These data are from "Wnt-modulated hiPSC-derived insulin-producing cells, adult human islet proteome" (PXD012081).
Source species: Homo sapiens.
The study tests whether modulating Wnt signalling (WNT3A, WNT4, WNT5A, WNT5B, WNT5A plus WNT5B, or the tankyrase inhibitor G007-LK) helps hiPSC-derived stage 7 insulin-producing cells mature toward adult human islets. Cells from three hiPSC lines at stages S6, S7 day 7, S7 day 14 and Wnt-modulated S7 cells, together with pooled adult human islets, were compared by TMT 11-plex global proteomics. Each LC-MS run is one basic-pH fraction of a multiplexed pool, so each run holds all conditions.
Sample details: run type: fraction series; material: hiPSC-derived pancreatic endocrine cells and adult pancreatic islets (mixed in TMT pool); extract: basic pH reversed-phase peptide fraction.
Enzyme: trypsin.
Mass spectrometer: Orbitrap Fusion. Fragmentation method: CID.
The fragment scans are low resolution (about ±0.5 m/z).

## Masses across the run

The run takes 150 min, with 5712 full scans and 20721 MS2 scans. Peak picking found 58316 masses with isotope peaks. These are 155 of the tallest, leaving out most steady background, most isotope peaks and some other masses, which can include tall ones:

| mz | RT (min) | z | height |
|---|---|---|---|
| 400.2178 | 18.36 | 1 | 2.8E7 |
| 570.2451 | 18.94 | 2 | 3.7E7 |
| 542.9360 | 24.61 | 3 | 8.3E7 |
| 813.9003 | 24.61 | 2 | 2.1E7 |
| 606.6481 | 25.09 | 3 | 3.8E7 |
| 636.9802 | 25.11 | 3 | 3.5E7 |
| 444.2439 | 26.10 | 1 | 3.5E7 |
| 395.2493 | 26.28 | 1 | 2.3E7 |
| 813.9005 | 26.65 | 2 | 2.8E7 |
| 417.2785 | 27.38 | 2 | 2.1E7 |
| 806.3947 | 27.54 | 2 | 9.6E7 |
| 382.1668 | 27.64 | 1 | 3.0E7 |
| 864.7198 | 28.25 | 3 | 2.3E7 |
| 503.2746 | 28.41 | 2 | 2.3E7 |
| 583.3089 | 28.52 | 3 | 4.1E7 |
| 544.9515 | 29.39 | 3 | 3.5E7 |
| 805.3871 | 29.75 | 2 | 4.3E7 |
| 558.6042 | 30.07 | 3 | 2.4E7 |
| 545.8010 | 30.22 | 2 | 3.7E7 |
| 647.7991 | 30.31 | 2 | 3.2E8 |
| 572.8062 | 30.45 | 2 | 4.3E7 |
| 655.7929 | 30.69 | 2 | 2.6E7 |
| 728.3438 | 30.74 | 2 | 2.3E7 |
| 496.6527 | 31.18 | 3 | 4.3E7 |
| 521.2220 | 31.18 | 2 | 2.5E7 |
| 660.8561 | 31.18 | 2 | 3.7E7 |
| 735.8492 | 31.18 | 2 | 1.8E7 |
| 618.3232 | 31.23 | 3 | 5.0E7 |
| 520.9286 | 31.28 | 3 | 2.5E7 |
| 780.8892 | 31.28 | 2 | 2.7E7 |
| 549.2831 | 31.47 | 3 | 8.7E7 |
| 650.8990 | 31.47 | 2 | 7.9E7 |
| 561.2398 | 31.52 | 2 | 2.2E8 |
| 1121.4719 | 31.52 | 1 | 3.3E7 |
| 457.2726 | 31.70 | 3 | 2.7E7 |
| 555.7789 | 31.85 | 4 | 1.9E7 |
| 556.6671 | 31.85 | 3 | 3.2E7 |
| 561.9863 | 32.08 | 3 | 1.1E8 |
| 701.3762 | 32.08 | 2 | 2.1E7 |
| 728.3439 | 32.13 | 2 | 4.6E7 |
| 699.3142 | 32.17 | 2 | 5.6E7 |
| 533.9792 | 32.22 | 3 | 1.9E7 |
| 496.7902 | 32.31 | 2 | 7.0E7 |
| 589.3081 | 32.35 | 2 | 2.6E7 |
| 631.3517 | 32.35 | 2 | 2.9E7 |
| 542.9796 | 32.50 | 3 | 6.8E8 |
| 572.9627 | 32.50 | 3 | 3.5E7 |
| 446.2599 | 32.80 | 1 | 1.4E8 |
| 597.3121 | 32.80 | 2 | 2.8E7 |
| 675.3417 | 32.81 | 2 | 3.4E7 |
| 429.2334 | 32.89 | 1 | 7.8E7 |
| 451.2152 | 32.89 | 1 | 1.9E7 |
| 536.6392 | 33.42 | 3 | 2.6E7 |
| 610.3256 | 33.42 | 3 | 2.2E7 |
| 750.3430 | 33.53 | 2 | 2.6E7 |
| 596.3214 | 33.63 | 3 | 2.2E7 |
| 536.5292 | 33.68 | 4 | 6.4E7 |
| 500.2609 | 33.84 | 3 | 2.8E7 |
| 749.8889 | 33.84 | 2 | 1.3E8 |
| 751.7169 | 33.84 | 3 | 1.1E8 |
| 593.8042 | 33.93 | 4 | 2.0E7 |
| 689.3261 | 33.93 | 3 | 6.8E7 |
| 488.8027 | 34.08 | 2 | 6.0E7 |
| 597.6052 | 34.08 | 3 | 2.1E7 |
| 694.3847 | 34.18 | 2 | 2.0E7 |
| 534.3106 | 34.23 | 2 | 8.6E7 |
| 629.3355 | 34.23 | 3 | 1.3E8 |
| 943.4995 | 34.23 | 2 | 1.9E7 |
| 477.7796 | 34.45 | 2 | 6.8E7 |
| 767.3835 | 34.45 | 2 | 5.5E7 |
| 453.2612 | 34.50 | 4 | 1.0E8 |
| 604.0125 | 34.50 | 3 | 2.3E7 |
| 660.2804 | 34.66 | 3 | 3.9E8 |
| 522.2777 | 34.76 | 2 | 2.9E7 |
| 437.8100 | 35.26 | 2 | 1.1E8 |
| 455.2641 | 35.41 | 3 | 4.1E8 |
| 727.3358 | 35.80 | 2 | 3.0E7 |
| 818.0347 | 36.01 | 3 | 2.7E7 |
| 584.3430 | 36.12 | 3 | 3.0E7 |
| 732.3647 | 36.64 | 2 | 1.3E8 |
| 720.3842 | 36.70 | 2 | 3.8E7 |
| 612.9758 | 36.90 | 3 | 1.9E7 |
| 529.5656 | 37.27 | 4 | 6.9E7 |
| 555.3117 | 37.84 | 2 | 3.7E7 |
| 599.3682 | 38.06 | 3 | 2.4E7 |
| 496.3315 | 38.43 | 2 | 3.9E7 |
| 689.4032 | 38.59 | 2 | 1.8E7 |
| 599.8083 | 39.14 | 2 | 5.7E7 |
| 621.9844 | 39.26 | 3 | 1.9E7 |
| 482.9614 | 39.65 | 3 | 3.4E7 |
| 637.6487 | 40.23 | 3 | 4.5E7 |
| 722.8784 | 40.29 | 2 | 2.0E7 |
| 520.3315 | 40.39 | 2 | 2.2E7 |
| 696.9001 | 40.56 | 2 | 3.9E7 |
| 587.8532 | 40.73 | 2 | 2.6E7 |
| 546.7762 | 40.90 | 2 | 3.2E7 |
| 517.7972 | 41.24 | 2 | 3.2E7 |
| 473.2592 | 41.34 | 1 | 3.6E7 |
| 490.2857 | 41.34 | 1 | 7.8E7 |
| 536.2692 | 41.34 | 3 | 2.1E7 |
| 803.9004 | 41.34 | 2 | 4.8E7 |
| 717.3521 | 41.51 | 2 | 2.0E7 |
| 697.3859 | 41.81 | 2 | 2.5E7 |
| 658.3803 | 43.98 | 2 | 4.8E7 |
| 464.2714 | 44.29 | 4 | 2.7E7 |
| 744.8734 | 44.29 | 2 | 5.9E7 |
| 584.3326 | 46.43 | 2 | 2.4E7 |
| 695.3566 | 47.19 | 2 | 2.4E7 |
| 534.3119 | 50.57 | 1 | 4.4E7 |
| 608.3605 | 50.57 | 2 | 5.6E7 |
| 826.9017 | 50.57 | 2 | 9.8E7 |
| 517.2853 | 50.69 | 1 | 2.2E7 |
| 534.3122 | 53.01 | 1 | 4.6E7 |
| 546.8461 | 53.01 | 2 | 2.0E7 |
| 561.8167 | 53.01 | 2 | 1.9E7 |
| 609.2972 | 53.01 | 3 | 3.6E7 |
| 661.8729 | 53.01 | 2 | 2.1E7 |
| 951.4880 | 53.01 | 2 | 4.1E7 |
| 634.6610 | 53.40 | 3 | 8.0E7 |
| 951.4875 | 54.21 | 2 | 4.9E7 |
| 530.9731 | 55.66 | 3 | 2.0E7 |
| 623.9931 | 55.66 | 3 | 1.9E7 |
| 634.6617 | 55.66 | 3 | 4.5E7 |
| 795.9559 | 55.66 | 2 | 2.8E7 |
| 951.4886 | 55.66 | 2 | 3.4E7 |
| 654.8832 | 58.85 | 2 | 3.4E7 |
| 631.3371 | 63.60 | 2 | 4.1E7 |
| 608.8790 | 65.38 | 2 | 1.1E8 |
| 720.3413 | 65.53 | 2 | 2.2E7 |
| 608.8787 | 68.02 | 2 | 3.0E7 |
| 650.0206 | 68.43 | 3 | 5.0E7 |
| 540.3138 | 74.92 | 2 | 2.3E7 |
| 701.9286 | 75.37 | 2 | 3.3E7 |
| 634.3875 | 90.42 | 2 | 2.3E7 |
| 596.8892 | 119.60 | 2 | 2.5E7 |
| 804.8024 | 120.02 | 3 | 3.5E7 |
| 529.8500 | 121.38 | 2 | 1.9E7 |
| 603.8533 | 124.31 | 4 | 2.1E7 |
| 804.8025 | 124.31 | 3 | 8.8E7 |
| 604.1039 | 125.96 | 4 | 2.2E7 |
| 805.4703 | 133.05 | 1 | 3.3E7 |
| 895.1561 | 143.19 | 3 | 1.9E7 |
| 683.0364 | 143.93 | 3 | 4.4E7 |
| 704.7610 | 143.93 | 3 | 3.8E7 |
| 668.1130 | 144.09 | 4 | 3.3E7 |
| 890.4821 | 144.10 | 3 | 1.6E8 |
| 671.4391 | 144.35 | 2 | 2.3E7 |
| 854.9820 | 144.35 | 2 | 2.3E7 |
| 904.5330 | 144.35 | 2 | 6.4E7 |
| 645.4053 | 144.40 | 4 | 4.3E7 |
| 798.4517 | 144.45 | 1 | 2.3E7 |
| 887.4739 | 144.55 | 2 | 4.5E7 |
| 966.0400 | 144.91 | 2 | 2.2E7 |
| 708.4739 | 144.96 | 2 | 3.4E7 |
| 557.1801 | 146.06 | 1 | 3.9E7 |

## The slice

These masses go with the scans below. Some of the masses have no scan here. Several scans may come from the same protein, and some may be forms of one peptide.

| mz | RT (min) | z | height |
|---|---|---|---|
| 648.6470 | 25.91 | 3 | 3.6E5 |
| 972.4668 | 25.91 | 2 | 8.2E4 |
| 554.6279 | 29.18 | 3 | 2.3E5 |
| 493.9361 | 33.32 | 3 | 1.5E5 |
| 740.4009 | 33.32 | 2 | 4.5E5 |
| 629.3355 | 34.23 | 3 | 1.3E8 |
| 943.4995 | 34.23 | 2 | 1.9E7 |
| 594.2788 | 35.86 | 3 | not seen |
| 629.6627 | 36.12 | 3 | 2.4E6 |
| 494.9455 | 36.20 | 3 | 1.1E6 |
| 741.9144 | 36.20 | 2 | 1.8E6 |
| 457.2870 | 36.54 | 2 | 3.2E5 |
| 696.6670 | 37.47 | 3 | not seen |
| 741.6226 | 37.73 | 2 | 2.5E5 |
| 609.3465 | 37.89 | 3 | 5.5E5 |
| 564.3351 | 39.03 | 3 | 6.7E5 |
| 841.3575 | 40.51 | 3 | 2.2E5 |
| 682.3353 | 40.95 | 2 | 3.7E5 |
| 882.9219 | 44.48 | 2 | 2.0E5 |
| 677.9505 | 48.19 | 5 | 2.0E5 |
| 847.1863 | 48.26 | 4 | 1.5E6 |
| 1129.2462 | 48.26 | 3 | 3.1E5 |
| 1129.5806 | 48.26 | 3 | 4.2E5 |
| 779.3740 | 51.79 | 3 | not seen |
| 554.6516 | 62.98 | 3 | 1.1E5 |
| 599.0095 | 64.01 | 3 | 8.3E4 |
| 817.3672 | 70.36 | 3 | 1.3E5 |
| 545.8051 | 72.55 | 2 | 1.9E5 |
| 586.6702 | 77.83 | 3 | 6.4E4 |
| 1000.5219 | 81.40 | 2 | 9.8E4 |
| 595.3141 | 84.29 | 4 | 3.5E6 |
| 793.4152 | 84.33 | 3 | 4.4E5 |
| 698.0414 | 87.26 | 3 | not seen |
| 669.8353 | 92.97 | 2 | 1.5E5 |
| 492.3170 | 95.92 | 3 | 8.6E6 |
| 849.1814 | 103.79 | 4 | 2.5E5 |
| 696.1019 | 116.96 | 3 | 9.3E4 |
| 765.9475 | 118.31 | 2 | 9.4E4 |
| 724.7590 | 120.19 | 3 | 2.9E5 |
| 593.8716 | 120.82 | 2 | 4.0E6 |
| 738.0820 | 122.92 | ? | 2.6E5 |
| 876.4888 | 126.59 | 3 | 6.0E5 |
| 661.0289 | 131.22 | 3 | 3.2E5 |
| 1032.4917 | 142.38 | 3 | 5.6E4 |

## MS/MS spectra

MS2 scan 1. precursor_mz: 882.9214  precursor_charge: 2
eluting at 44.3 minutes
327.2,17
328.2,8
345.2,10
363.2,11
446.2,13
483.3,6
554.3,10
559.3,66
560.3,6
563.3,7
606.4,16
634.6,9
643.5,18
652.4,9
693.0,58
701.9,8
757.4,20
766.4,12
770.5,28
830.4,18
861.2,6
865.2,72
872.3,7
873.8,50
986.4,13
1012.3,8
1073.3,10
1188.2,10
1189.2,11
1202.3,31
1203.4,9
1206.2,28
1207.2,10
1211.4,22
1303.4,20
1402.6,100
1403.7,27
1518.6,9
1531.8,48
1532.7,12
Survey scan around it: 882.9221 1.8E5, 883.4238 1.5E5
Possible sequences:
1) (+229.16)-SELPTDNSETVENT, confident, 99%
Annotated peaks:
m/z 345.2: y3-H2O
m/z 363.2: y3
m/z 446.2: b2
m/z 559.3: b3
m/z 560.3: b3 isotope
m/z 563.3: y5
m/z 757.4: b5
m/z 872.3: b6
m/z 873.8: precursor-H2O++
m/z 986.4: b7
m/z 1073.3: b8
m/z 1202.3: b9
m/z 1203.4: b9 isotope
m/z 1303.4: b10
m/z 1402.6: b11
m/z 1403.7: b11 isotope
m/z 1531.8: b12
m/z 1532.7: b12 isotope

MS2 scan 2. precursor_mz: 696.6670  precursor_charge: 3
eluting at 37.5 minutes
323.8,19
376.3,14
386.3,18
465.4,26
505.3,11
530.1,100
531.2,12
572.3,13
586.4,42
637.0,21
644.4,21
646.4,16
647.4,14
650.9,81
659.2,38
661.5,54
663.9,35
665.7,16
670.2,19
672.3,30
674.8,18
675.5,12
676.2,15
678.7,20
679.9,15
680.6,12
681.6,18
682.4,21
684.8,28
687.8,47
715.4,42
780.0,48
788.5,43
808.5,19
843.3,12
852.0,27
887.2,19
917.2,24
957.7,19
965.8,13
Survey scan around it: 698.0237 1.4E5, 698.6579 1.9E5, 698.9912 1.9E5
Possible sequences:
1) (+229.16)-RMEPGEELEEEGSPGGR, confident, 99%
Annotated peaks:
m/z 323.8: b3++
m/z 465.4: b6++
m/z 530.1: y6
m/z 531.2: y6 isotope
m/z 586.4: b8++
m/z 646.4: b3
m/z 650.9: b9++
m/z 659.2: y7
m/z 715.4: b10++
m/z 780.0: b11++
m/z 808.5: b12++
m/z 852.0: y16++ or b13++
m/z 917.2: y9
m/z 957.7: b16++

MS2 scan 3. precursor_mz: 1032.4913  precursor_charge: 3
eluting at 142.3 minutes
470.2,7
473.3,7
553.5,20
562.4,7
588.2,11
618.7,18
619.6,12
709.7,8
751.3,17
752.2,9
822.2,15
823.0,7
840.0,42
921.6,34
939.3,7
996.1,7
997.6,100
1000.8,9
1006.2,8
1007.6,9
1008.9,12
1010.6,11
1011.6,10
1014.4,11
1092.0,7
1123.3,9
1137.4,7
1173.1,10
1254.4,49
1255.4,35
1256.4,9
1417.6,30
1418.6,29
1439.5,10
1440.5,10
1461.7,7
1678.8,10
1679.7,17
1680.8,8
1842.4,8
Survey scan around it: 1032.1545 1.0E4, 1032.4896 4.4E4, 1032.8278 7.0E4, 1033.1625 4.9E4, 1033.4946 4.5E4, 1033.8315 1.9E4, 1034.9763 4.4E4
Possible sequences:
1) (+229.16)-YTYGPGATTIYPAAGGSDDWAYDQGIR, probable, 90%
Annotated peaks:
m/z 470.2: b7++
m/z 473.3: y4
m/z 562.4: y9++
m/z 588.2: y5
m/z 751.3: y6
m/z 752.2: y6 isotope
m/z 822.2: y7
m/z 823.0: y7 isotope
m/z 840.0: y16++
m/z 921.6: y17++
m/z 939.3: b7
m/z 1123.3: y9
m/z 1137.4: b20++
m/z 1173.1: b21++
m/z 1254.4: b22++ or b10
m/z 1417.6: b11
m/z 1418.6: b11 isotope
m/z 1439.5: y13
m/z 1440.5: y13 isotope
m/z 1678.8: y16

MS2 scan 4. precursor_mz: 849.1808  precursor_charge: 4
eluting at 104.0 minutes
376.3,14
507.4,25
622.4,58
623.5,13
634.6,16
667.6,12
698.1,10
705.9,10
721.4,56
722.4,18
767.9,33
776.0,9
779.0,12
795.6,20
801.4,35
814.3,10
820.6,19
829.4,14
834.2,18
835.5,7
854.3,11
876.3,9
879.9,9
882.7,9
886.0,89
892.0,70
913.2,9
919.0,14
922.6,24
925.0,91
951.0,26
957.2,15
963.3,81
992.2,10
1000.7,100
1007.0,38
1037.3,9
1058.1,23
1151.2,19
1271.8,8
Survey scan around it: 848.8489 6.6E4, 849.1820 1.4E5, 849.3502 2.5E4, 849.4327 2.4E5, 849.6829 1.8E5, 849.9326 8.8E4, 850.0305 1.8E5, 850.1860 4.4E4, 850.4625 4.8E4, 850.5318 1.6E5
Possible sequences:
1) (+229.16)-AK(+229.16)HTQENC(+57.02)ETWGVN(+0.98)GETGTLVDMK(+229.16), probable, 95%
Annotated peaks:
m/z 376.3: y1
m/z 507.4: y2
m/z 622.4: y3
m/z 623.5: y3 isotope
m/z 634.6: b7++ or b12+++
m/z 667.6: b13+++
m/z 698.1: y11++
m/z 721.4: y4
m/z 722.4: y4 isotope
m/z 767.9: b16+++
m/z 776.0: y13++
m/z 779.0: b9++
m/z 795.6: b3
m/z 801.4: b17+++
m/z 820.6: b18+++ or b10-H2O++
m/z 829.4: b10++
m/z 854.3: b19+++
m/z 892.0: b20+++
m/z 913.2: y22+++
m/z 922.6: b11++
m/z 925.0: b21+++
m/z 951.0: b12++
m/z 963.3: b22+++
m/z 1000.7: b13++
m/z 1007.0: b23+++
m/z 1058.1: b14++
m/z 1151.2: b16++
m/z 1271.8: b19-H2O++

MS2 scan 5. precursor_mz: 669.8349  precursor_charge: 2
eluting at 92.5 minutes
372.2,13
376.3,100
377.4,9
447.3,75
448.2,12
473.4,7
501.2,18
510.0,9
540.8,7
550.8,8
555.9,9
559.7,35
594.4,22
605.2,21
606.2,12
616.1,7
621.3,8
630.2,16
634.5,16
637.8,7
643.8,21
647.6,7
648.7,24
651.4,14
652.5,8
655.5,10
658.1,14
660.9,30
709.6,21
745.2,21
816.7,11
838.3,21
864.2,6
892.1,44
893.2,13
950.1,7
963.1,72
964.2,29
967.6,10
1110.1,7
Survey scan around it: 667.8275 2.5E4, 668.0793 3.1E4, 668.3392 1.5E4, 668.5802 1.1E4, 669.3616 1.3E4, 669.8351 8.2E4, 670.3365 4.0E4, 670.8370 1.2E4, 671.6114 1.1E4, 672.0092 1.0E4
Possible sequences:
1) (+42.01)-SELEEDFAK(+229.16), confident, 99%
Annotated peaks:
m/z 372.2: b3
m/z 376.3: y1
m/z 377.4: y1 isotope
m/z 447.3: y2
m/z 448.2: y2 isotope
m/z 501.2: b4
m/z 540.8: y7++
m/z 594.4: y3
m/z 605.2: y8++
m/z 630.2: b5
m/z 660.9: precursor-H2O++
m/z 709.6: y4
m/z 745.2: b6
m/z 838.3: y5
m/z 892.1: b7
m/z 893.2: b7 isotope
m/z 963.1: b8
m/z 964.2: b8 isotope
m/z 967.6: y6

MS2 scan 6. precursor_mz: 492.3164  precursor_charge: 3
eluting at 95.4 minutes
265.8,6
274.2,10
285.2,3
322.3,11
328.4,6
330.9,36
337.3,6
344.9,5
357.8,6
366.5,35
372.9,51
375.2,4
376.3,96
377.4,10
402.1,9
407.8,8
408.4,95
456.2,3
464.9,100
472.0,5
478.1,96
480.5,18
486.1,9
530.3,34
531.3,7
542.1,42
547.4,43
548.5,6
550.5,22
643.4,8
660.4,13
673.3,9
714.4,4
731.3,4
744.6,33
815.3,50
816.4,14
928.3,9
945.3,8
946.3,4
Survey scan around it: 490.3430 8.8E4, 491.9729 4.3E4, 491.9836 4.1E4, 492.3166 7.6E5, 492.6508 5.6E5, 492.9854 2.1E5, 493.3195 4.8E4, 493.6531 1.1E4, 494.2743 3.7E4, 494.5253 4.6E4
Possible sequences:
1) (+229.16)-LGFPSALALK(+229.16), unlikely, 30%
Annotated peaks:
m/z 274.2: b3++
m/z 337.3: y4++
m/z 366.5: b5++
m/z 372.9: y5++
m/z 376.3: y1
m/z 377.4: y1 isotope
m/z 402.1: b6++
m/z 464.9: y7++
m/z 547.4: b3
m/z 548.5: b3 isotope
m/z 550.5: b9++
m/z 673.3: y4
m/z 731.3: b5
m/z 744.6: y5

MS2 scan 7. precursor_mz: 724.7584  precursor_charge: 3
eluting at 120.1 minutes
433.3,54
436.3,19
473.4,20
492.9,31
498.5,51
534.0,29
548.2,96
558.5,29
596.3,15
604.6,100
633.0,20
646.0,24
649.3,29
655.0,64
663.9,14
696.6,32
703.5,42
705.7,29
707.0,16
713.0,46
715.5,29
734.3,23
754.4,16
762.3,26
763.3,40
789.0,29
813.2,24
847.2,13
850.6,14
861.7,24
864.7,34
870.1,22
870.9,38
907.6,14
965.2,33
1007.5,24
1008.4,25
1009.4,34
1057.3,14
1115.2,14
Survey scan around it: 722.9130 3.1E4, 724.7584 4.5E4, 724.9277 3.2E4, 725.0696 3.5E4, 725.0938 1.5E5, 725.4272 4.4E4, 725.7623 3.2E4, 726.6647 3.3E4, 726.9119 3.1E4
Possible sequences:
1) (+229.16)-K(+229.16)FFNVLTTNTDGK(+229.16), confident, 99%
Annotated peaks:
m/z 433.3: y2
m/z 498.5: b4++
m/z 548.2: y3
m/z 604.6: b6++
m/z 646.0: b7-H2O++ or y10++
m/z 649.3: y4
m/z 655.0: b7++
m/z 696.6: b8-H2O++
m/z 705.7: b8++
m/z 734.3: b2
m/z 762.3: b9++
m/z 763.3: y5
m/z 813.2: b10++
m/z 870.9: b11++
m/z 965.2: y7

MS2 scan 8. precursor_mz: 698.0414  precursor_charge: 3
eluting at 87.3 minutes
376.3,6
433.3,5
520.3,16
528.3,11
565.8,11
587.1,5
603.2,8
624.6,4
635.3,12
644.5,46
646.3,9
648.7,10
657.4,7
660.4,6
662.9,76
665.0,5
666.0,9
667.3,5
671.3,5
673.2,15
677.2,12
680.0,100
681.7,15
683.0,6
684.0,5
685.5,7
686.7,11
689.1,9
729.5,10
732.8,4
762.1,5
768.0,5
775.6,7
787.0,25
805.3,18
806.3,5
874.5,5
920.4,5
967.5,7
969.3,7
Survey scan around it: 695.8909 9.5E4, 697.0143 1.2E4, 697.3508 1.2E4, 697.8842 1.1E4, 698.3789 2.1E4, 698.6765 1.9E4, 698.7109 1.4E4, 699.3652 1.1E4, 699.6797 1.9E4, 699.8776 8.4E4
Possible sequences:
1) (+229.16)-N(+0.98)RPTSISWDGLDSGK(+229.16), probable, 95%
Annotated peaks:
m/z 376.3: y1
m/z 433.3: y2
m/z 520.3: y3
m/z 635.3: y4
m/z 644.5: b9++
m/z 673.2: b10++
m/z 729.5: b11++
m/z 787.0: b12++
m/z 805.3: y6
m/z 806.3: y6 isotope
m/z 874.5: y14++
m/z 920.4: y7

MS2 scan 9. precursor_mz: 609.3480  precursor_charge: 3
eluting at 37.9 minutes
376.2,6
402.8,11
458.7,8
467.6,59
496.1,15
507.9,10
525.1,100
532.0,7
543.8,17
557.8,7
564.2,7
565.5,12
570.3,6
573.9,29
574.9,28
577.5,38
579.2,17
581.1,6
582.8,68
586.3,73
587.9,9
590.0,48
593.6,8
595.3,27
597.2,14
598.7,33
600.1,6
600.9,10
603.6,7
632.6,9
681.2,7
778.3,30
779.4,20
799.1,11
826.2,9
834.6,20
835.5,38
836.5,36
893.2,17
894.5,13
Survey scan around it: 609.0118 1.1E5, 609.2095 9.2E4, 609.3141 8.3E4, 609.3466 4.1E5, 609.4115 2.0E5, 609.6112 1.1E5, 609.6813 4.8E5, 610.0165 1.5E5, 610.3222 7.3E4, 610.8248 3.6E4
Possible sequences:
1) (+229.16)-GYNVN(+0.98)DEK(+229.16)AK(+229.16), probable, 90%
2) (+229.16)-GYN(+0.98)VNDEK(+229.16)AK(+229.16), unlikely, 5%
Positional isomers that this scan does not fully resolve.
Annotated peaks (first sequence):
m/z 376.2: y1
m/z 402.8: y3++
m/z 467.6: y4++
m/z 525.1: y5++
m/z 564.2: b3
m/z 582.8: y6++
m/z 603.6: precursor-H2O+++
m/z 778.3: b5

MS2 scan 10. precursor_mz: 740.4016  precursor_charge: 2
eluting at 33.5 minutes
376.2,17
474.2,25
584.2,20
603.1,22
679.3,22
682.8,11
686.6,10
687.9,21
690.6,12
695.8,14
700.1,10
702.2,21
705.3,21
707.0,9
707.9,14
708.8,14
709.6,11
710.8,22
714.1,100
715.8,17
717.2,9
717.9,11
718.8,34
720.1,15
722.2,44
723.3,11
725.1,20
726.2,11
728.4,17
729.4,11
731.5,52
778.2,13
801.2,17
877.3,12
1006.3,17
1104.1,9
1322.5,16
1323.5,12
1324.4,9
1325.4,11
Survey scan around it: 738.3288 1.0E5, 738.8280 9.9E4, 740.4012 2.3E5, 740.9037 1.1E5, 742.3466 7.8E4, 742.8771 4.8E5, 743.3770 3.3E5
Possible sequences:
1) (+229.16)-EDEVVSSEK(+229.16), confident, 99%
Annotated peaks:
m/z 376.2: y1
m/z 474.2: b2
m/z 603.1: b3
m/z 679.3: y4
m/z 702.2: b4
m/z 731.5: precursor-H2O++
m/z 778.2: y5
m/z 801.2: b5
m/z 877.3: y6
m/z 1006.3: y7

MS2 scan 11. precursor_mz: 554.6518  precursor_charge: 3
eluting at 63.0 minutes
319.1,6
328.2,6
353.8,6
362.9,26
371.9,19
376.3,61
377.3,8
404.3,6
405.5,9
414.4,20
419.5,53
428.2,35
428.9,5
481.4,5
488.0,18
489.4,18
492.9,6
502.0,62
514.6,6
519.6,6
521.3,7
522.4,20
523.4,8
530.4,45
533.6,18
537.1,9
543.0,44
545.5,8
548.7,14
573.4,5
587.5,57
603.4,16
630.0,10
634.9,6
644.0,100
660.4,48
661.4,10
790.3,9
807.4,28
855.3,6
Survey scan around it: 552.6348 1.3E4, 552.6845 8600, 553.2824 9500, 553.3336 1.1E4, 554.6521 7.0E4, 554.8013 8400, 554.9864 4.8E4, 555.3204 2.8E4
Possible sequences:
1) (+229.16)-GGHSSSLFGNIK(+229.16), confident, 99%
Annotated peaks:
m/z 328.2: b5++
m/z 362.9: b6-H2O++
m/z 371.9: b6++
m/z 376.3: y1
m/z 377.3: y1 isotope
m/z 404.3: y5++
m/z 428.2: b7++
m/z 481.4: b3
m/z 489.4: y2
m/z 492.9: b8-H2O++
m/z 502.0: b8++
m/z 521.3: b9-H2O++
m/z 530.4: b9++
m/z 548.7: precursor-H2O+++
m/z 587.5: b10++
m/z 603.4: y3
m/z 634.9: b11-H2O++
m/z 644.0: b11++
m/z 660.4: y4
m/z 661.4: y4 isotope
m/z 807.4: y5

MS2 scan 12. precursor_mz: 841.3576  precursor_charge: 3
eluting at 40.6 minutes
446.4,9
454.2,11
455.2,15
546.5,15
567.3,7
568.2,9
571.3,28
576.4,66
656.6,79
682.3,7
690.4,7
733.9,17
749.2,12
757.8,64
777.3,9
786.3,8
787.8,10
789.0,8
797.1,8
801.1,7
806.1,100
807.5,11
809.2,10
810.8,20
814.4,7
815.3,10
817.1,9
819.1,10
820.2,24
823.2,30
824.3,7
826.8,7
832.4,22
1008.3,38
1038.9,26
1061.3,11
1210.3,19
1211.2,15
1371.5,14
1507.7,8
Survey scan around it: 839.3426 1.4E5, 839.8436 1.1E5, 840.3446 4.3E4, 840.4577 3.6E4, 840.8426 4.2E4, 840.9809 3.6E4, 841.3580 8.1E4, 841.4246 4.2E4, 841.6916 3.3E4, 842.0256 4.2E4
Possible sequences:
1) (+229.16)-RC(+57.02)NC(+57.02)ESDFTDGTC(+57.02)EDLTGR, probable, 90%
Annotated peaks:
m/z 446.4: y4
m/z 546.5: b2
m/z 576.4: b7++
m/z 690.4: y6
m/z 749.2: b10-H2O++ or b10-NH3++
m/z 757.8: b10++
m/z 777.3: b11-H2O++
m/z 786.3: b11++
m/z 787.8: y14++
m/z 820.2: b4
m/z 832.4: y7-H2O
m/z 1008.3: y9
m/z 1038.9: b15++
m/z 1371.5: y12

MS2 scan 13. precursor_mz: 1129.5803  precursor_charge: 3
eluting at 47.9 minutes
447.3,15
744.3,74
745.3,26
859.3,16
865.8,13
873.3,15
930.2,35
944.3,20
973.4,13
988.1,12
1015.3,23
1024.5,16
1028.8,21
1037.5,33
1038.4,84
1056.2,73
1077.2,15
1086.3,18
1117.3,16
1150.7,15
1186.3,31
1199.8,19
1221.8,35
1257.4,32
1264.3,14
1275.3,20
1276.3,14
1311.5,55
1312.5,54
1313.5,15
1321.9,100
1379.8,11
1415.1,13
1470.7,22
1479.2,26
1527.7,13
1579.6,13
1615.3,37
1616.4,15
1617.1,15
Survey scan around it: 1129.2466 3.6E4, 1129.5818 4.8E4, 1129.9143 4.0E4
Possible sequences:
1) (+229.16)-AEGAATEEEGTPK(+229.16)ESEPQAAAEPAEAK(+229.16) isolated at M+1, confident, 98%
Annotated peaks:
m/z 447.3: y2
m/z 744.3: y5
m/z 745.3: y5 isotope
m/z 859.3: b7
m/z 865.8: b13++
m/z 873.3: y6
m/z 930.2: b14++
m/z 944.3: y7
m/z 973.4: b15++
m/z 988.1: b8
m/z 1015.3: y8
m/z 1028.8: b16-H2O++
m/z 1038.4: b16++
m/z 1056.2: y16++
m/z 1086.3: y9 or b17++
m/z 1117.3: b9
m/z 1150.7: b18++
m/z 1186.3: b19++
m/z 1199.8: y19++
m/z 1221.8: b20++
m/z 1257.4: b21++ or b11-H2O
m/z 1264.3: y20++
m/z 1275.3: b11
m/z 1276.3: b11 isotope
m/z 1311.5: y11
m/z 1312.5: y11 isotope
m/z 1321.9: b22++
m/z 1415.1: y23++
m/z 1479.2: y25++
m/z 1527.7: y13

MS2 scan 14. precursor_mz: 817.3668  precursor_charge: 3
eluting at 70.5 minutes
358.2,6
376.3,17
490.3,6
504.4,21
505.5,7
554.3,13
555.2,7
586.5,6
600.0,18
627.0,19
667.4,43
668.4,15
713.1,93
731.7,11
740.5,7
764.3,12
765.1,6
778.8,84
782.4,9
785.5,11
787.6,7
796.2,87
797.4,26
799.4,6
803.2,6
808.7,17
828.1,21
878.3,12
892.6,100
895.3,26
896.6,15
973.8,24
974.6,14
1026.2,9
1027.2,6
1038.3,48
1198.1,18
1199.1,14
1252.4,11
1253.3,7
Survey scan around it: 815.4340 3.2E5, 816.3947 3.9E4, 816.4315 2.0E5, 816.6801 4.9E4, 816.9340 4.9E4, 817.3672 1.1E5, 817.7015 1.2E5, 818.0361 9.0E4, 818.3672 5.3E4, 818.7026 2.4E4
Possible sequences:
1) (+229.16)-GHMC(+57.02)YC(+57.02)C(+57.02)PEMVEYQK(+229.16), confident, 99%
Annotated peaks:
m/z 376.3: y1
m/z 504.4: y2
m/z 505.5: y2 isotope
m/z 600.0: b7++
m/z 627.0: y8++
m/z 667.4: y3
m/z 668.4: y3 isotope
m/z 713.1: b9++
m/z 796.2: y4
m/z 828.1: b11++
m/z 878.3: b5
m/z 892.6: b12++
m/z 895.3: y5
m/z 973.8: b13++
m/z 1026.2: y6
m/z 1027.2: y6 isotope
m/z 1038.3: b6
m/z 1198.1: b7
m/z 1199.1: b7 isotope
m/z 1252.4: y8
m/z 1253.3: y8 isotope

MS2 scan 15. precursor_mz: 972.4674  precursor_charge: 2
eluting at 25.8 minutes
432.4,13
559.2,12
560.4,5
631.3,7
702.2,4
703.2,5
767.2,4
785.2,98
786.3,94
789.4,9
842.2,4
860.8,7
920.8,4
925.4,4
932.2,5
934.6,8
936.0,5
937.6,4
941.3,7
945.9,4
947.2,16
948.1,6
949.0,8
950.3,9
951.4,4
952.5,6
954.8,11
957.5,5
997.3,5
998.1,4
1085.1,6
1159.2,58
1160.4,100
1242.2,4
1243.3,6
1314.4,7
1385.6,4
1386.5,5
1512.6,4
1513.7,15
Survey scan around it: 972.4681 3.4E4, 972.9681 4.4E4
Possible sequences:
1) (+229.16)-SDGAAASASPDPEGAAGGAR, confident, 99%
Annotated peaks:
m/z 432.4: b2
m/z 559.2: y7
m/z 631.3: b5
m/z 702.2: b6
m/z 767.2: y9-H2O
m/z 785.2: y9
m/z 789.4: b7
m/z 842.2: b8-H2O
m/z 947.2: b9
m/z 948.1: b9 isotope
m/z 997.3: y11
m/z 998.1: y11 isotope
m/z 1159.2: b11
m/z 1385.6: b13
m/z 1512.6: y18
m/z 1513.7: b15

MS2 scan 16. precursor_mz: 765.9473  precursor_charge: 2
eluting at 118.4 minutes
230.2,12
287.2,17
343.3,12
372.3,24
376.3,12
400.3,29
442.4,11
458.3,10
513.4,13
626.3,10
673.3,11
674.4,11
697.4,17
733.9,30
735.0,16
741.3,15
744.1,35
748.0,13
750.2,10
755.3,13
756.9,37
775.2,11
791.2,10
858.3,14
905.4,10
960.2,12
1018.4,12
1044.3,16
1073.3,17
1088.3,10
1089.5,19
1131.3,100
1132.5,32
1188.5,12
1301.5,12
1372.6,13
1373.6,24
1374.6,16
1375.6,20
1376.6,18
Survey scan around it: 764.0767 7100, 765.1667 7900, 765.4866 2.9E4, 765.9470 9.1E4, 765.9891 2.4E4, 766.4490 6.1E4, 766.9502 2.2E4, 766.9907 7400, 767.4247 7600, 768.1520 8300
Possible sequences:
1) (+229.16)-TGVSVVMGIPSVR, likely, 70%
Annotated peaks:
m/z 673.3: b5
m/z 744.1: a6
m/z 756.9: precursor-H2O++
m/z 858.3: y8
m/z 960.2: b8
m/z 1044.3: y10
m/z 1073.3: b9

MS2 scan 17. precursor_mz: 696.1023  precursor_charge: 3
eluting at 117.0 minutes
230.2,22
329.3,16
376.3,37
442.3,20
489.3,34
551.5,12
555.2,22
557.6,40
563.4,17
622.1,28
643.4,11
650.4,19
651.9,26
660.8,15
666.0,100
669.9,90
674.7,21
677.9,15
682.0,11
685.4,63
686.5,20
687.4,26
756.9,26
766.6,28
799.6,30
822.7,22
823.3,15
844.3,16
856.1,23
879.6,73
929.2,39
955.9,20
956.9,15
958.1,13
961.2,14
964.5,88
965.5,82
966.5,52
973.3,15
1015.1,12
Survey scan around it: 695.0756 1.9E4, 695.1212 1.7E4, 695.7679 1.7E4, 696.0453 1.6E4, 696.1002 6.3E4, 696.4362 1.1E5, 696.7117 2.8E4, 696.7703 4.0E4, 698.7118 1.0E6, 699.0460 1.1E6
Possible sequences:
1) (+229.16)-VLIC(+57.02)EEK(+229.16)APVLK(+229.16), confident, 99%
Annotated peaks:
m/z 329.3: b1
m/z 376.3: y1
m/z 442.3: b2
m/z 489.3: y2
m/z 557.6: y6++
m/z 622.1: y7++
m/z 666.0: b7++
m/z 685.4: y4
m/z 687.4: a4
m/z 766.6: y9++
m/z 799.6: b10++
m/z 823.3: y10++
m/z 844.3: b5
m/z 856.1: b11++
m/z 879.6: y11++

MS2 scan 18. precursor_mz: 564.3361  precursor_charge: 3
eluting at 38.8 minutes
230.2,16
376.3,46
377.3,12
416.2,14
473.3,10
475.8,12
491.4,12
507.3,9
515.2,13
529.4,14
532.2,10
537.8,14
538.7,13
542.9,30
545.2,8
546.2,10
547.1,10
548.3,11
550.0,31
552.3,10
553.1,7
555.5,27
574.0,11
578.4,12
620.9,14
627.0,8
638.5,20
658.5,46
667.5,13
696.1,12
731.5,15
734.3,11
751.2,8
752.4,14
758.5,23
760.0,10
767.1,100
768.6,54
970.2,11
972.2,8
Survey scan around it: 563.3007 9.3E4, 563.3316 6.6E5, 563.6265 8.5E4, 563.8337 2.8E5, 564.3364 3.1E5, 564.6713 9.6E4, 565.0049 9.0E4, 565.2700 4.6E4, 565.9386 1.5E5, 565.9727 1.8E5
Possible sequences:
1) (+229.16)-ADEALNK(+229.16)DK(+229.16), confident, 99%
Annotated peaks:
m/z 376.3: y1
m/z 377.3: y1 isotope
m/z 416.2: b2
m/z 491.4: y2
m/z 545.2: b3
m/z 574.0: y6++
m/z 638.5: y7++
m/z 658.5: b8++
m/z 696.1: y8++

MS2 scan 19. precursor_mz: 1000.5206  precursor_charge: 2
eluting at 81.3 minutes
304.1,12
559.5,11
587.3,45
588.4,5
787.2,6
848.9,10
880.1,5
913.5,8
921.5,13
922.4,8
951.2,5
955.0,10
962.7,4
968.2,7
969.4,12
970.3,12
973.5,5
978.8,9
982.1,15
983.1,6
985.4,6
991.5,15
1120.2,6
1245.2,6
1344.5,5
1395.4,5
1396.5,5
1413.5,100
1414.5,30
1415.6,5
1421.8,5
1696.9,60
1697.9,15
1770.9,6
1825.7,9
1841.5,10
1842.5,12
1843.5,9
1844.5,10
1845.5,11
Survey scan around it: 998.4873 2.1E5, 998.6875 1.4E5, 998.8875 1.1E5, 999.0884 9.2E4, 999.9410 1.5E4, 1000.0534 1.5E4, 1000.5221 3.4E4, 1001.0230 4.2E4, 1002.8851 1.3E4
Possible sequences:
1) (+229.16)-K(+229.16)PASFMTSIC(+57.02)DER, confident, 99%
Annotated peaks:
m/z 304.1: y2
m/z 559.5: a1
m/z 587.3: b1
m/z 588.4: b1 isotope
m/z 848.9: b11++
m/z 913.5: b12++
m/z 991.5: precursor-H2O++
m/z 1395.4: y12-H2O
m/z 1396.5: y12-NH3
m/z 1413.5: y12
m/z 1414.5: y12 isotope
m/z 1421.8: b9
m/z 1696.9: b11
m/z 1697.9: b11 isotope
m/z 1825.7: b12

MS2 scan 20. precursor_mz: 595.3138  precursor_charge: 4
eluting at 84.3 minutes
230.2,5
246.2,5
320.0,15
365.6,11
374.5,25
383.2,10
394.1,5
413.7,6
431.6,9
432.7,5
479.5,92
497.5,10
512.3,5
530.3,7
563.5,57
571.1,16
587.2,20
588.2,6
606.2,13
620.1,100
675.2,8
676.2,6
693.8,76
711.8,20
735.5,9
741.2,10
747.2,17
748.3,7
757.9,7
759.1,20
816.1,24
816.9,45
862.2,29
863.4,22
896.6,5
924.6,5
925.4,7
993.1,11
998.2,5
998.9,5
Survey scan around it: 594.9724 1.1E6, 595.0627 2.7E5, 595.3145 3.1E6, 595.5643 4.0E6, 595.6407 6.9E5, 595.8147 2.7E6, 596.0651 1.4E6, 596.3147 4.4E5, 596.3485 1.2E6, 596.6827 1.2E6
Possible sequences:
1) (+229.16)-AGQNK(+229.16)PAIFMDC(+57.02)GFHAR, confident, 99%
Annotated peaks:
m/z 246.2: y2
m/z 374.5: y6++
m/z 383.2: y3
m/z 431.6: y7++
m/z 479.5: b5++
m/z 497.5: y8++
m/z 512.3: y4-H2O
m/z 530.3: y4
m/z 563.5: b7++
m/z 571.1: y9++
m/z 587.2: y5
m/z 588.2: y5 isotope
m/z 620.1: b8++
m/z 693.8: b9++
m/z 711.8: b15+++ or y12++
m/z 735.5: b16+++
m/z 747.2: y6
m/z 748.3: y6 isotope
m/z 759.1: b10++
m/z 816.9: b11++
m/z 862.2: y7
m/z 896.6: b12++
m/z 993.1: y8

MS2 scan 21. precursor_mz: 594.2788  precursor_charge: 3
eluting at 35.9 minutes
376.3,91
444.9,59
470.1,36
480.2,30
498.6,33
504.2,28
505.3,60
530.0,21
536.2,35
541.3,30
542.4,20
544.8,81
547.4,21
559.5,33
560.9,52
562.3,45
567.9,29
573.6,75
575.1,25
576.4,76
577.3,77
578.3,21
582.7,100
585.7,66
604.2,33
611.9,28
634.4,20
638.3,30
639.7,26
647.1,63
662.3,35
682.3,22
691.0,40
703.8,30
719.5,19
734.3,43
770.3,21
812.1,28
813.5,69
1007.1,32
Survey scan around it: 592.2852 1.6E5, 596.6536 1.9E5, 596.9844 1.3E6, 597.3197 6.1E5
Possible sequences:
1) (+42.01)-AEASSANLGSGC(+57.02)EEK(+229.16), confident, 99%
Annotated peaks:
m/z 376.3: y1
m/z 498.6: y7++
m/z 505.3: y2
m/z 541.3: b6-H2O
m/z 611.9: y9++
m/z 634.4: y3
m/z 691.0: y11++
m/z 734.3: y12++
m/z 770.3: y13++

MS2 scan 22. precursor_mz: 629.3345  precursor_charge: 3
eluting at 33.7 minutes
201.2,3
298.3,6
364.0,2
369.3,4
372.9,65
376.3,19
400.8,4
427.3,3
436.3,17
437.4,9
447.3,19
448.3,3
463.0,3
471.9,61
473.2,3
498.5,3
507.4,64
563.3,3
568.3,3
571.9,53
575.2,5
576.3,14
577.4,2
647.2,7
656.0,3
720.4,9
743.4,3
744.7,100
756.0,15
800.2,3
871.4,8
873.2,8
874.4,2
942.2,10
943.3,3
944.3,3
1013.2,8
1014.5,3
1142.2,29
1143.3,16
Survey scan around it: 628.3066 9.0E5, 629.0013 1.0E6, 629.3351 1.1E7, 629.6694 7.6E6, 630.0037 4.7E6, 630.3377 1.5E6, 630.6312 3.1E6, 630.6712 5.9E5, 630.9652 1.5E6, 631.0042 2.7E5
Possible sequences:
1) (+229.16)-ESEPQAAAEPAEAK(+229.16), confident, 99%
Annotated peaks:
m/z 372.9: y5++
m/z 376.3: y1
m/z 436.3: b6++
m/z 447.3: y2
m/z 448.3: y2 isotope
m/z 471.9: b7++
m/z 507.4: b8++
m/z 571.9: b9++
m/z 575.2: b3
m/z 576.3: y3
m/z 577.4: y3 isotope
m/z 656.0: b11++
m/z 720.4: b12++
m/z 744.7: y5
m/z 756.0: b13++
m/z 800.2: b5
m/z 871.4: b6
m/z 942.2: b7
m/z 943.3: b7 isotope
m/z 1013.2: b8
m/z 1142.2: b9
m/z 1143.3: b9 isotope

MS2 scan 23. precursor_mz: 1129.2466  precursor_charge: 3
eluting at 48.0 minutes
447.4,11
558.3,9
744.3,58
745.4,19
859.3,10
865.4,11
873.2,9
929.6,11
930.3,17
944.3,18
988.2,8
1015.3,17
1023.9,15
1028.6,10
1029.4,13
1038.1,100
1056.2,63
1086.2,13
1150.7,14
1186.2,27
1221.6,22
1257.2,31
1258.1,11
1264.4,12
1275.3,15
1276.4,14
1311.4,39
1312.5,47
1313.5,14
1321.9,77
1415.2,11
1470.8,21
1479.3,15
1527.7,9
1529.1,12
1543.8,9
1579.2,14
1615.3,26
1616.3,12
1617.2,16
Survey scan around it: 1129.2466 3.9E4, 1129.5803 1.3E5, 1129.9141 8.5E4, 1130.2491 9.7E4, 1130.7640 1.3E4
Compared with scan 22, the neutral mass is about 1499.74 Da heavier. Shared peaks include scan 22's y5. Shifted by that mass, divided by the ion's charge: that scan's b6++ to 1186.2 (b19++ here), b7++ to 1221.6 (b20++ here), b8++ to 1257.2 (b21++ here), b9++ to 1321.9 (b22++ here).
Possible sequences:
1) (+229.16)-AEGAATEEEGTPK(+229.16)ESEPQAAAEPAEAK(+229.16), confident, 99%
Annotated peaks:
m/z 744.3: y5
m/z 745.4: y5 isotope
m/z 859.3: b7
m/z 865.4: b13++
m/z 873.2: y6
m/z 930.3: b14++
m/z 944.3: y7
m/z 988.2: b8
m/z 1015.3: y8
m/z 1038.1: b16++
m/z 1056.2: y16++
m/z 1086.2: b17++ or y9
m/z 1150.7: b18++
m/z 1186.2: b19++
m/z 1221.6: b20++
m/z 1257.2: b21++
m/z 1264.4: y20++
m/z 1275.3: b11
m/z 1276.4: b11 isotope
m/z 1311.4: y11
m/z 1312.5: b22-H2O++
m/z 1321.9: b22++

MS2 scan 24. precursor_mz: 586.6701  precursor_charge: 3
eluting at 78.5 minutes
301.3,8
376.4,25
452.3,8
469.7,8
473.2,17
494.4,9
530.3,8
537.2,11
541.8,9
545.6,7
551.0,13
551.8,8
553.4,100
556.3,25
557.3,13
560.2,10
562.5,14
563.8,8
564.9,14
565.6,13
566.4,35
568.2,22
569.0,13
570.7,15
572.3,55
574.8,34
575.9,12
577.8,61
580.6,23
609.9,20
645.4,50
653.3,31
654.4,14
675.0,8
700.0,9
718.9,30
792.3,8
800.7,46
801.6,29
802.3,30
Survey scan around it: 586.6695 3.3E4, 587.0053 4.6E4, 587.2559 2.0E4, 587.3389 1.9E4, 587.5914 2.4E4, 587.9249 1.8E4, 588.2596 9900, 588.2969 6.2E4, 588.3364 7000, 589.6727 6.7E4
Possible sequences:
1) (+229.16)-K(+229.16)STQSDLAFFR, confident, 99%
Annotated peaks:
m/z 452.3: b4++ or y3-NH3
m/z 553.4: b6++
m/z 609.9: b7++
m/z 645.4: b8++
m/z 653.3: y5
m/z 654.4: y5 isotope
m/z 718.9: b9++
m/z 792.3: b10++

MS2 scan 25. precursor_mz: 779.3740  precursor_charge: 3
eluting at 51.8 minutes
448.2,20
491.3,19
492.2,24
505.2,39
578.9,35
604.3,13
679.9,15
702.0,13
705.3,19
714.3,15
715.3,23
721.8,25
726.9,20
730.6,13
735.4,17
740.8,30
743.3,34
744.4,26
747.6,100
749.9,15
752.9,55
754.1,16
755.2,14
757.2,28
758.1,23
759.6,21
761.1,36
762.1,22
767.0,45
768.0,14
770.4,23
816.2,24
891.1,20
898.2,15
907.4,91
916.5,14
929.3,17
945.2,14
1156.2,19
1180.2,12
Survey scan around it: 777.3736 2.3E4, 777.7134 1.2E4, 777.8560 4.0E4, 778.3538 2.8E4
Possible sequences:
1) (+229.16)-SEPSGEINIDSSGETVGSGER, probable, 90%
Annotated peaks:
m/z 448.2: y4
m/z 505.2: y5
m/z 578.9: b9++
m/z 604.3: y6
m/z 679.9: b11++
m/z 705.3: y7
m/z 714.3: b12-H2O++
m/z 761.1: y15++
m/z 891.1: y9
m/z 907.4: b16-H2O++
m/z 916.5: b16++
m/z 929.3: b7
m/z 945.2: b17++

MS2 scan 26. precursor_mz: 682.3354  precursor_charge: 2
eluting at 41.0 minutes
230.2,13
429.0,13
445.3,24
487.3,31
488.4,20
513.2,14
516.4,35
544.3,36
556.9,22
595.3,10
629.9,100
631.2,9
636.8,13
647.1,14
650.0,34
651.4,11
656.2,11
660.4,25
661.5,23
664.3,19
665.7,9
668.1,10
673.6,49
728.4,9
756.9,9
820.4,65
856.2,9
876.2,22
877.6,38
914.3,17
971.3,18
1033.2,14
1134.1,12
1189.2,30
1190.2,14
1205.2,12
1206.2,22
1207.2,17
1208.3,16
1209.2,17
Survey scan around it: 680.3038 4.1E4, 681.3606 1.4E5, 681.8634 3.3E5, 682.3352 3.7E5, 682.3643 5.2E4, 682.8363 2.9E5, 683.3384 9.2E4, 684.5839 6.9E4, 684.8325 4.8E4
Possible sequences:
1) (+229.16)-TNVPSWC(+57.02)DR, confident, 99%
Annotated peaks:
m/z 445.3: b2
m/z 516.4: a3
m/z 544.3: b3
m/z 673.6: precursor-H2O++
m/z 728.4: b5
m/z 820.4: y6
m/z 914.3: b6

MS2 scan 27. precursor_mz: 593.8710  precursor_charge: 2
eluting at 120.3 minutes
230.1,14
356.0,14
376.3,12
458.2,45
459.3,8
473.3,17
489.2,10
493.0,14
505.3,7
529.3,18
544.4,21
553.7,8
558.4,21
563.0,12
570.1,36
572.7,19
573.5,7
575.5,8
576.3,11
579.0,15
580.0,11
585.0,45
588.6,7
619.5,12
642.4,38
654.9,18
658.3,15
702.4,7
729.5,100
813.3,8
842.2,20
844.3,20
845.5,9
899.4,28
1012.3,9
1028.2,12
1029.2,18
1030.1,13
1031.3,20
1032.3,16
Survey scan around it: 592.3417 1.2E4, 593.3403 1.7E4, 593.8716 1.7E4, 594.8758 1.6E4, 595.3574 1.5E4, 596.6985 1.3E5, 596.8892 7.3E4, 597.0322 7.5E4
Possible sequences:
1) (+229.16)-LN(+0.98)SLAIGLR, probable, 85%
Annotated peaks:
m/z 458.2: y4 or b2
m/z 529.3: y5
m/z 585.0: precursor-H2O++
m/z 642.4: y6
m/z 658.3: b4
m/z 729.5: y7
m/z 844.3: y8
m/z 845.5: y8 isotope
m/z 899.4: b7

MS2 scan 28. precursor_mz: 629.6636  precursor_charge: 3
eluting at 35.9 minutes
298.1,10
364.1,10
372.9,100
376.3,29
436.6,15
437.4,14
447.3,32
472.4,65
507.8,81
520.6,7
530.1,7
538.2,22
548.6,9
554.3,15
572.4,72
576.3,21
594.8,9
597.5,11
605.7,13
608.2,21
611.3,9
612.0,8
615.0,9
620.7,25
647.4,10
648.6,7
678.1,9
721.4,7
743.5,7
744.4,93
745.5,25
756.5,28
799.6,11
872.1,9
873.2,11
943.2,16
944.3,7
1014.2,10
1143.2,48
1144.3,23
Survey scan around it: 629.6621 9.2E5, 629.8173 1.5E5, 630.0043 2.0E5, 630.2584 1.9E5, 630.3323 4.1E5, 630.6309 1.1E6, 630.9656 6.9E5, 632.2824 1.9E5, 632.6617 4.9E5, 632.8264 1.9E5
Compared with scan 22, the neutral mass is about 0.99 Da heavier. Recurring here: scan 22's b8++, b9++, y1, y2, y3, y5 and y5++.
Possible sequences:
1) (+229.16)-ESEPQ(+0.98)AAAEPAEAK(+229.16), probable, 90%
Annotated peaks:
m/z 372.9: y5++
m/z 376.3: y1
m/z 447.3: y2
m/z 472.4: b7++
m/z 507.8: b8++
m/z 572.4: b9++
m/z 576.3: y3
m/z 608.2: y10++
m/z 612.0: b10-H2O++
m/z 620.7: b10++
m/z 647.4: y4
m/z 721.4: y12++
m/z 744.4: y5
m/z 745.5: y5 isotope
m/z 873.2: y6

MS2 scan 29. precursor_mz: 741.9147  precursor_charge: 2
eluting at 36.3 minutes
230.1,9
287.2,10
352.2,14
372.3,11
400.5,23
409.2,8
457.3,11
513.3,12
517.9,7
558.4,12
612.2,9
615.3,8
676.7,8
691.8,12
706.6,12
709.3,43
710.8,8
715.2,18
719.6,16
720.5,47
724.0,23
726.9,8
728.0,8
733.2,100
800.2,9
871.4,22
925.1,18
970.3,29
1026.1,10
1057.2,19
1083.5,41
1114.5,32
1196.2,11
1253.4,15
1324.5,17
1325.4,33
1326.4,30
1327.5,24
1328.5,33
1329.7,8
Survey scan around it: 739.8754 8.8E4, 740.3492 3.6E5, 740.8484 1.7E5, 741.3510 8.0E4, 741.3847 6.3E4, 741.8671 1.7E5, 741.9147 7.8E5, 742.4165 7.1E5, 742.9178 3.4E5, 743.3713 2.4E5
Possible sequences:
1) (+229.16)-GLGTGQGAVSGPPR, confident, 99%
Annotated peaks:
m/z 287.2: b1
m/z 352.2: y3-NH3
m/z 372.3: a2
m/z 409.2: y4-NH3
m/z 457.3: b3
m/z 513.3: y5
m/z 558.4: b4
m/z 612.2: y6
m/z 615.3: b5
m/z 715.2: a6
m/z 733.2: precursor-H2O++
m/z 800.2: b7
m/z 871.4: b8
m/z 925.1: y10
m/z 970.3: b9
m/z 1057.2: b10
m/z 1083.5: y12
m/z 1114.5: b11

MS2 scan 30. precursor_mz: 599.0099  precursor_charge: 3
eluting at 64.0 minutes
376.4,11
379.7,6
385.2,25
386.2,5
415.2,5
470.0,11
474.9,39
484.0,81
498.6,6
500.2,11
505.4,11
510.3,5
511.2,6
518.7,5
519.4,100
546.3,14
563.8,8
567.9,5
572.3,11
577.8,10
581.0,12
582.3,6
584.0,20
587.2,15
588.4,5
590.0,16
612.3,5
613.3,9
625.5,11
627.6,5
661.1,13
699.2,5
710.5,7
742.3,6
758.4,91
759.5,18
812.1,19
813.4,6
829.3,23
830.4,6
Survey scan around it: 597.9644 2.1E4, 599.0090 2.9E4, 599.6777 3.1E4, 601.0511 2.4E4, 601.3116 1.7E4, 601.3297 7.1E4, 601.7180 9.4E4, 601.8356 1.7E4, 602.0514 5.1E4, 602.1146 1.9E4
Possible sequences:
1) (+229.16)-NLDGISHAPN(+0.98)AVK(+229.16), confident, 98%
Annotated peaks:
m/z 376.4: y1
m/z 379.7: y5++
m/z 484.0: y7++ or b7++
m/z 519.4: b8++
m/z 546.3: y3
m/z 567.9: b9++
m/z 572.3: b3
m/z 584.0: y9++
m/z 625.5: b10++
m/z 710.5: b12++
m/z 742.3: b5
m/z 758.4: y5
m/z 759.5: y5 isotope
m/z 829.3: b6 or y6

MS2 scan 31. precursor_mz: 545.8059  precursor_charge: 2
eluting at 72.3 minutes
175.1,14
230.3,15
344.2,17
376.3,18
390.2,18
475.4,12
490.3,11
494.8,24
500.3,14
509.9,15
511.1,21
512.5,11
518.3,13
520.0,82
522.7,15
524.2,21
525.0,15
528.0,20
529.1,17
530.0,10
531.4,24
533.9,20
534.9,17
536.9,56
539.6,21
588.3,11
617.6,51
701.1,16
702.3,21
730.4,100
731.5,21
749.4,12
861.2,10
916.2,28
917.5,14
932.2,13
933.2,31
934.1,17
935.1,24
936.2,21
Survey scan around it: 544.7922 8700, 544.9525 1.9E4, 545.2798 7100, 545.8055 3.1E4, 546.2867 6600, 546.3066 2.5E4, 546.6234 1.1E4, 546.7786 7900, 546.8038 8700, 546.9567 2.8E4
Possible sequences:
1) (+229.16)-MLGAQWR, probable, 90%
Annotated peaks:
m/z 175.1: y1
m/z 344.2: y2-NH3
m/z 531.4: b3
m/z 536.9: precursor-H2O++
m/z 617.6: y5
m/z 730.4: y6
m/z 731.5: y6 isotope

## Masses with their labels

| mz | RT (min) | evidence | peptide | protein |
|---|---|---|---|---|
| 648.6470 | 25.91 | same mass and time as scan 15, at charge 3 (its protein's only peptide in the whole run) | (+229.16)-SDGAAASASPDPEGAAGGAR | XKR7 (rests on one peptide) |
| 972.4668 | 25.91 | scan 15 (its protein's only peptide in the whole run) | (+229.16)-SDGAAASASPDPEGAAGGAR | XKR7 (rests on one peptide) |
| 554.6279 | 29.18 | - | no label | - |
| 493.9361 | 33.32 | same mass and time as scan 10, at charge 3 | (+229.16)-EDEVVSSEK(+229.16) | RTN4 |
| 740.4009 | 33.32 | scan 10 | (+229.16)-EDEVVSSEK(+229.16) | RTN4 |
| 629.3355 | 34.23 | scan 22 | (+229.16)-ESEPQAAAEPAEAK(+229.16) | BASP1 |
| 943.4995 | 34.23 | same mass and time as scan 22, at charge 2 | (+229.16)-ESEPQAAAEPAEAK(+229.16) | BASP1 |
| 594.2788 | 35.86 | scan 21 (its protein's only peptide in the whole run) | (+42.01)-AEASSANLGSGC(+57.02)EEK(+229.16) | PMF1 (rests on one peptide) |
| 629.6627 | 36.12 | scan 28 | (+229.16)-ESEPQ(+0.98)AAAEPAEAK(+229.16) | BASP1 |
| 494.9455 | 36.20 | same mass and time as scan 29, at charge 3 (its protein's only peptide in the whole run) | (+229.16)-GLGTGQGAVSGPPR | MEN1 (rests on one peptide) |
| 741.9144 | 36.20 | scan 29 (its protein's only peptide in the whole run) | (+229.16)-GLGTGQGAVSGPPR | MEN1 (rests on one peptide) |
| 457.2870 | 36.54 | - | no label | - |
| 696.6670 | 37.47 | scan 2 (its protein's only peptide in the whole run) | (+229.16)-RMEPGEELEEEGSPGGR | C11orf68 (rests on one peptide) |
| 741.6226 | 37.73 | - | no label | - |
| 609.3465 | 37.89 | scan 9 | (+229.16)-GYNVN(+0.98)DEK(+229.16)AK(+229.16) (site uncertain) | BASP1 |
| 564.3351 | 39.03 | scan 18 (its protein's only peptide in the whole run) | (+229.16)-ADEALNK(+229.16)DK(+229.16) | MSH6 (rests on one peptide) |
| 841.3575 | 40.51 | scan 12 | (+229.16)-RC(+57.02)NC(+57.02)ESDFTDGTC(+57.02)EDLTGR | LAMA5 |
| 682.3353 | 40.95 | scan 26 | (+229.16)-TNVPSWC(+57.02)DR | INPPL1 |
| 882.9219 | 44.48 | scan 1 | (+229.16)-SELPTDNSETVENT | THAP12 |
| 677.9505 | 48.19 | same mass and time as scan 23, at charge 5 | (+229.16)-AEGAATEEEGTPK(+229.16)ESEPQAAAEPAEAK(+229.16) | BASP1 |
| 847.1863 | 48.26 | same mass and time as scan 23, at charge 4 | (+229.16)-AEGAATEEEGTPK(+229.16)ESEPQAAAEPAEAK(+229.16) | BASP1 |
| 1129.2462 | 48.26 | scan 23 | (+229.16)-AEGAATEEEGTPK(+229.16)ESEPQAAAEPAEAK(+229.16) | BASP1 |
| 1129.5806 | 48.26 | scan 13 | (+229.16)-AEGAATEEEGTPK(+229.16)ESEPQAAAEPAEAK(+229.16) isolated at M+1 | BASP1 |
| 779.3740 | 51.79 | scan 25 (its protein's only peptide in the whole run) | (+229.16)-SEPSGEINIDSSGETVGSGER | NCAPD3 (rests on one peptide) |
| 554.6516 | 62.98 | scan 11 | (+229.16)-GGHSSSLFGNIK(+229.16) | MAN1A1 |
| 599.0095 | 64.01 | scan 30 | (+229.16)-NLDGISHAPN(+0.98)AVK(+229.16) | GGH |
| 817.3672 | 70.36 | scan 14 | (+229.16)-GHMC(+57.02)YC(+57.02)C(+57.02)PEMVEYQK(+229.16) | POGZ |
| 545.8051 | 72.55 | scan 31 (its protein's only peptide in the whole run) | (+229.16)-MLGAQWR | MATR3 (rests on one peptide) |
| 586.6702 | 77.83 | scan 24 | (+229.16)-K(+229.16)STQSDLAFFR | THAP12 |
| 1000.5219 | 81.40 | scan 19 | (+229.16)-K(+229.16)PASFMTSIC(+57.02)DER | ACLY |
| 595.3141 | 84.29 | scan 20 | (+229.16)-AGQNK(+229.16)PAIFMDC(+57.02)GFHAR | CPB1 |
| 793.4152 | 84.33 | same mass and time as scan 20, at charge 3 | (+229.16)-AGQNK(+229.16)PAIFMDC(+57.02)GFHAR | CPB1 |
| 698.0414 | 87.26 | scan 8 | (+229.16)-N(+0.98)RPTSISWDGLDSGK(+229.16) | PEBP1 |
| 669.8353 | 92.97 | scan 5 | (+42.01)-SELEEDFAK(+229.16) | PRKG1 |
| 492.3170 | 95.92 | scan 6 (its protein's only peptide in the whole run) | (+229.16)-LGFPSALALK(+229.16) (only a guess) | PKD1L3, if the peptide is right (rests on one peptide) |
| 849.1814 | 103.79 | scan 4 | (+229.16)-AK(+229.16)HTQENC(+57.02)ETWGVN(+0.98)GETGTLVDMK(+229.16) | CCT3 |
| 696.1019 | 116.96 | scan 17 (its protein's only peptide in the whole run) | (+229.16)-VLIC(+57.02)EEK(+229.16)APVLK(+229.16) | WDR48 (rests on one peptide) |
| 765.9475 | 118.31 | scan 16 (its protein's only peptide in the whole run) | (+229.16)-TGVSVVMGIPSVR (uncertain) | MGAT4B, if the peptide is right (rests on one peptide) |
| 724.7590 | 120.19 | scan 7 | (+229.16)-K(+229.16)FFNVLTTNTDGK(+229.16) | GGH |
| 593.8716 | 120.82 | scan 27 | (+229.16)-LN(+0.98)SLAIGLR | ALDH18A1 |
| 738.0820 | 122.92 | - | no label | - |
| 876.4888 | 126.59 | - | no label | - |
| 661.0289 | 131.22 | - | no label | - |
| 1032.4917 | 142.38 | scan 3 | (+229.16)-YTYGPGATTIYPAAGGSDDWAYDQGIR | CPB1 |

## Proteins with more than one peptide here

- Scans 1 and 24: 2 peptides of 52 kDa repressor of the inhibitor of the protein kinase (THAP12, O43422). These scans cover residues 13-23 and 748-761 of its 761 residues.
- Scans 3 and 20: 2 peptides of Carboxypeptidase B (CPB1, P15086). These scans cover residues 162-178 and 346-372 of its 417 residues.
- Scans 7 and 30: 2 peptides of Gamma-glutamyl hydrolase (GGH, Q92820). These scans cover residues 212-224 and 254-266 of its 318 residues.
- Scans 9, 13, 22, 23 and 28: 3 peptides of Brain acid soluble protein 1 (BASP1, P80723). These scans cover residues 11-20 and 26-52 of its 227 residues.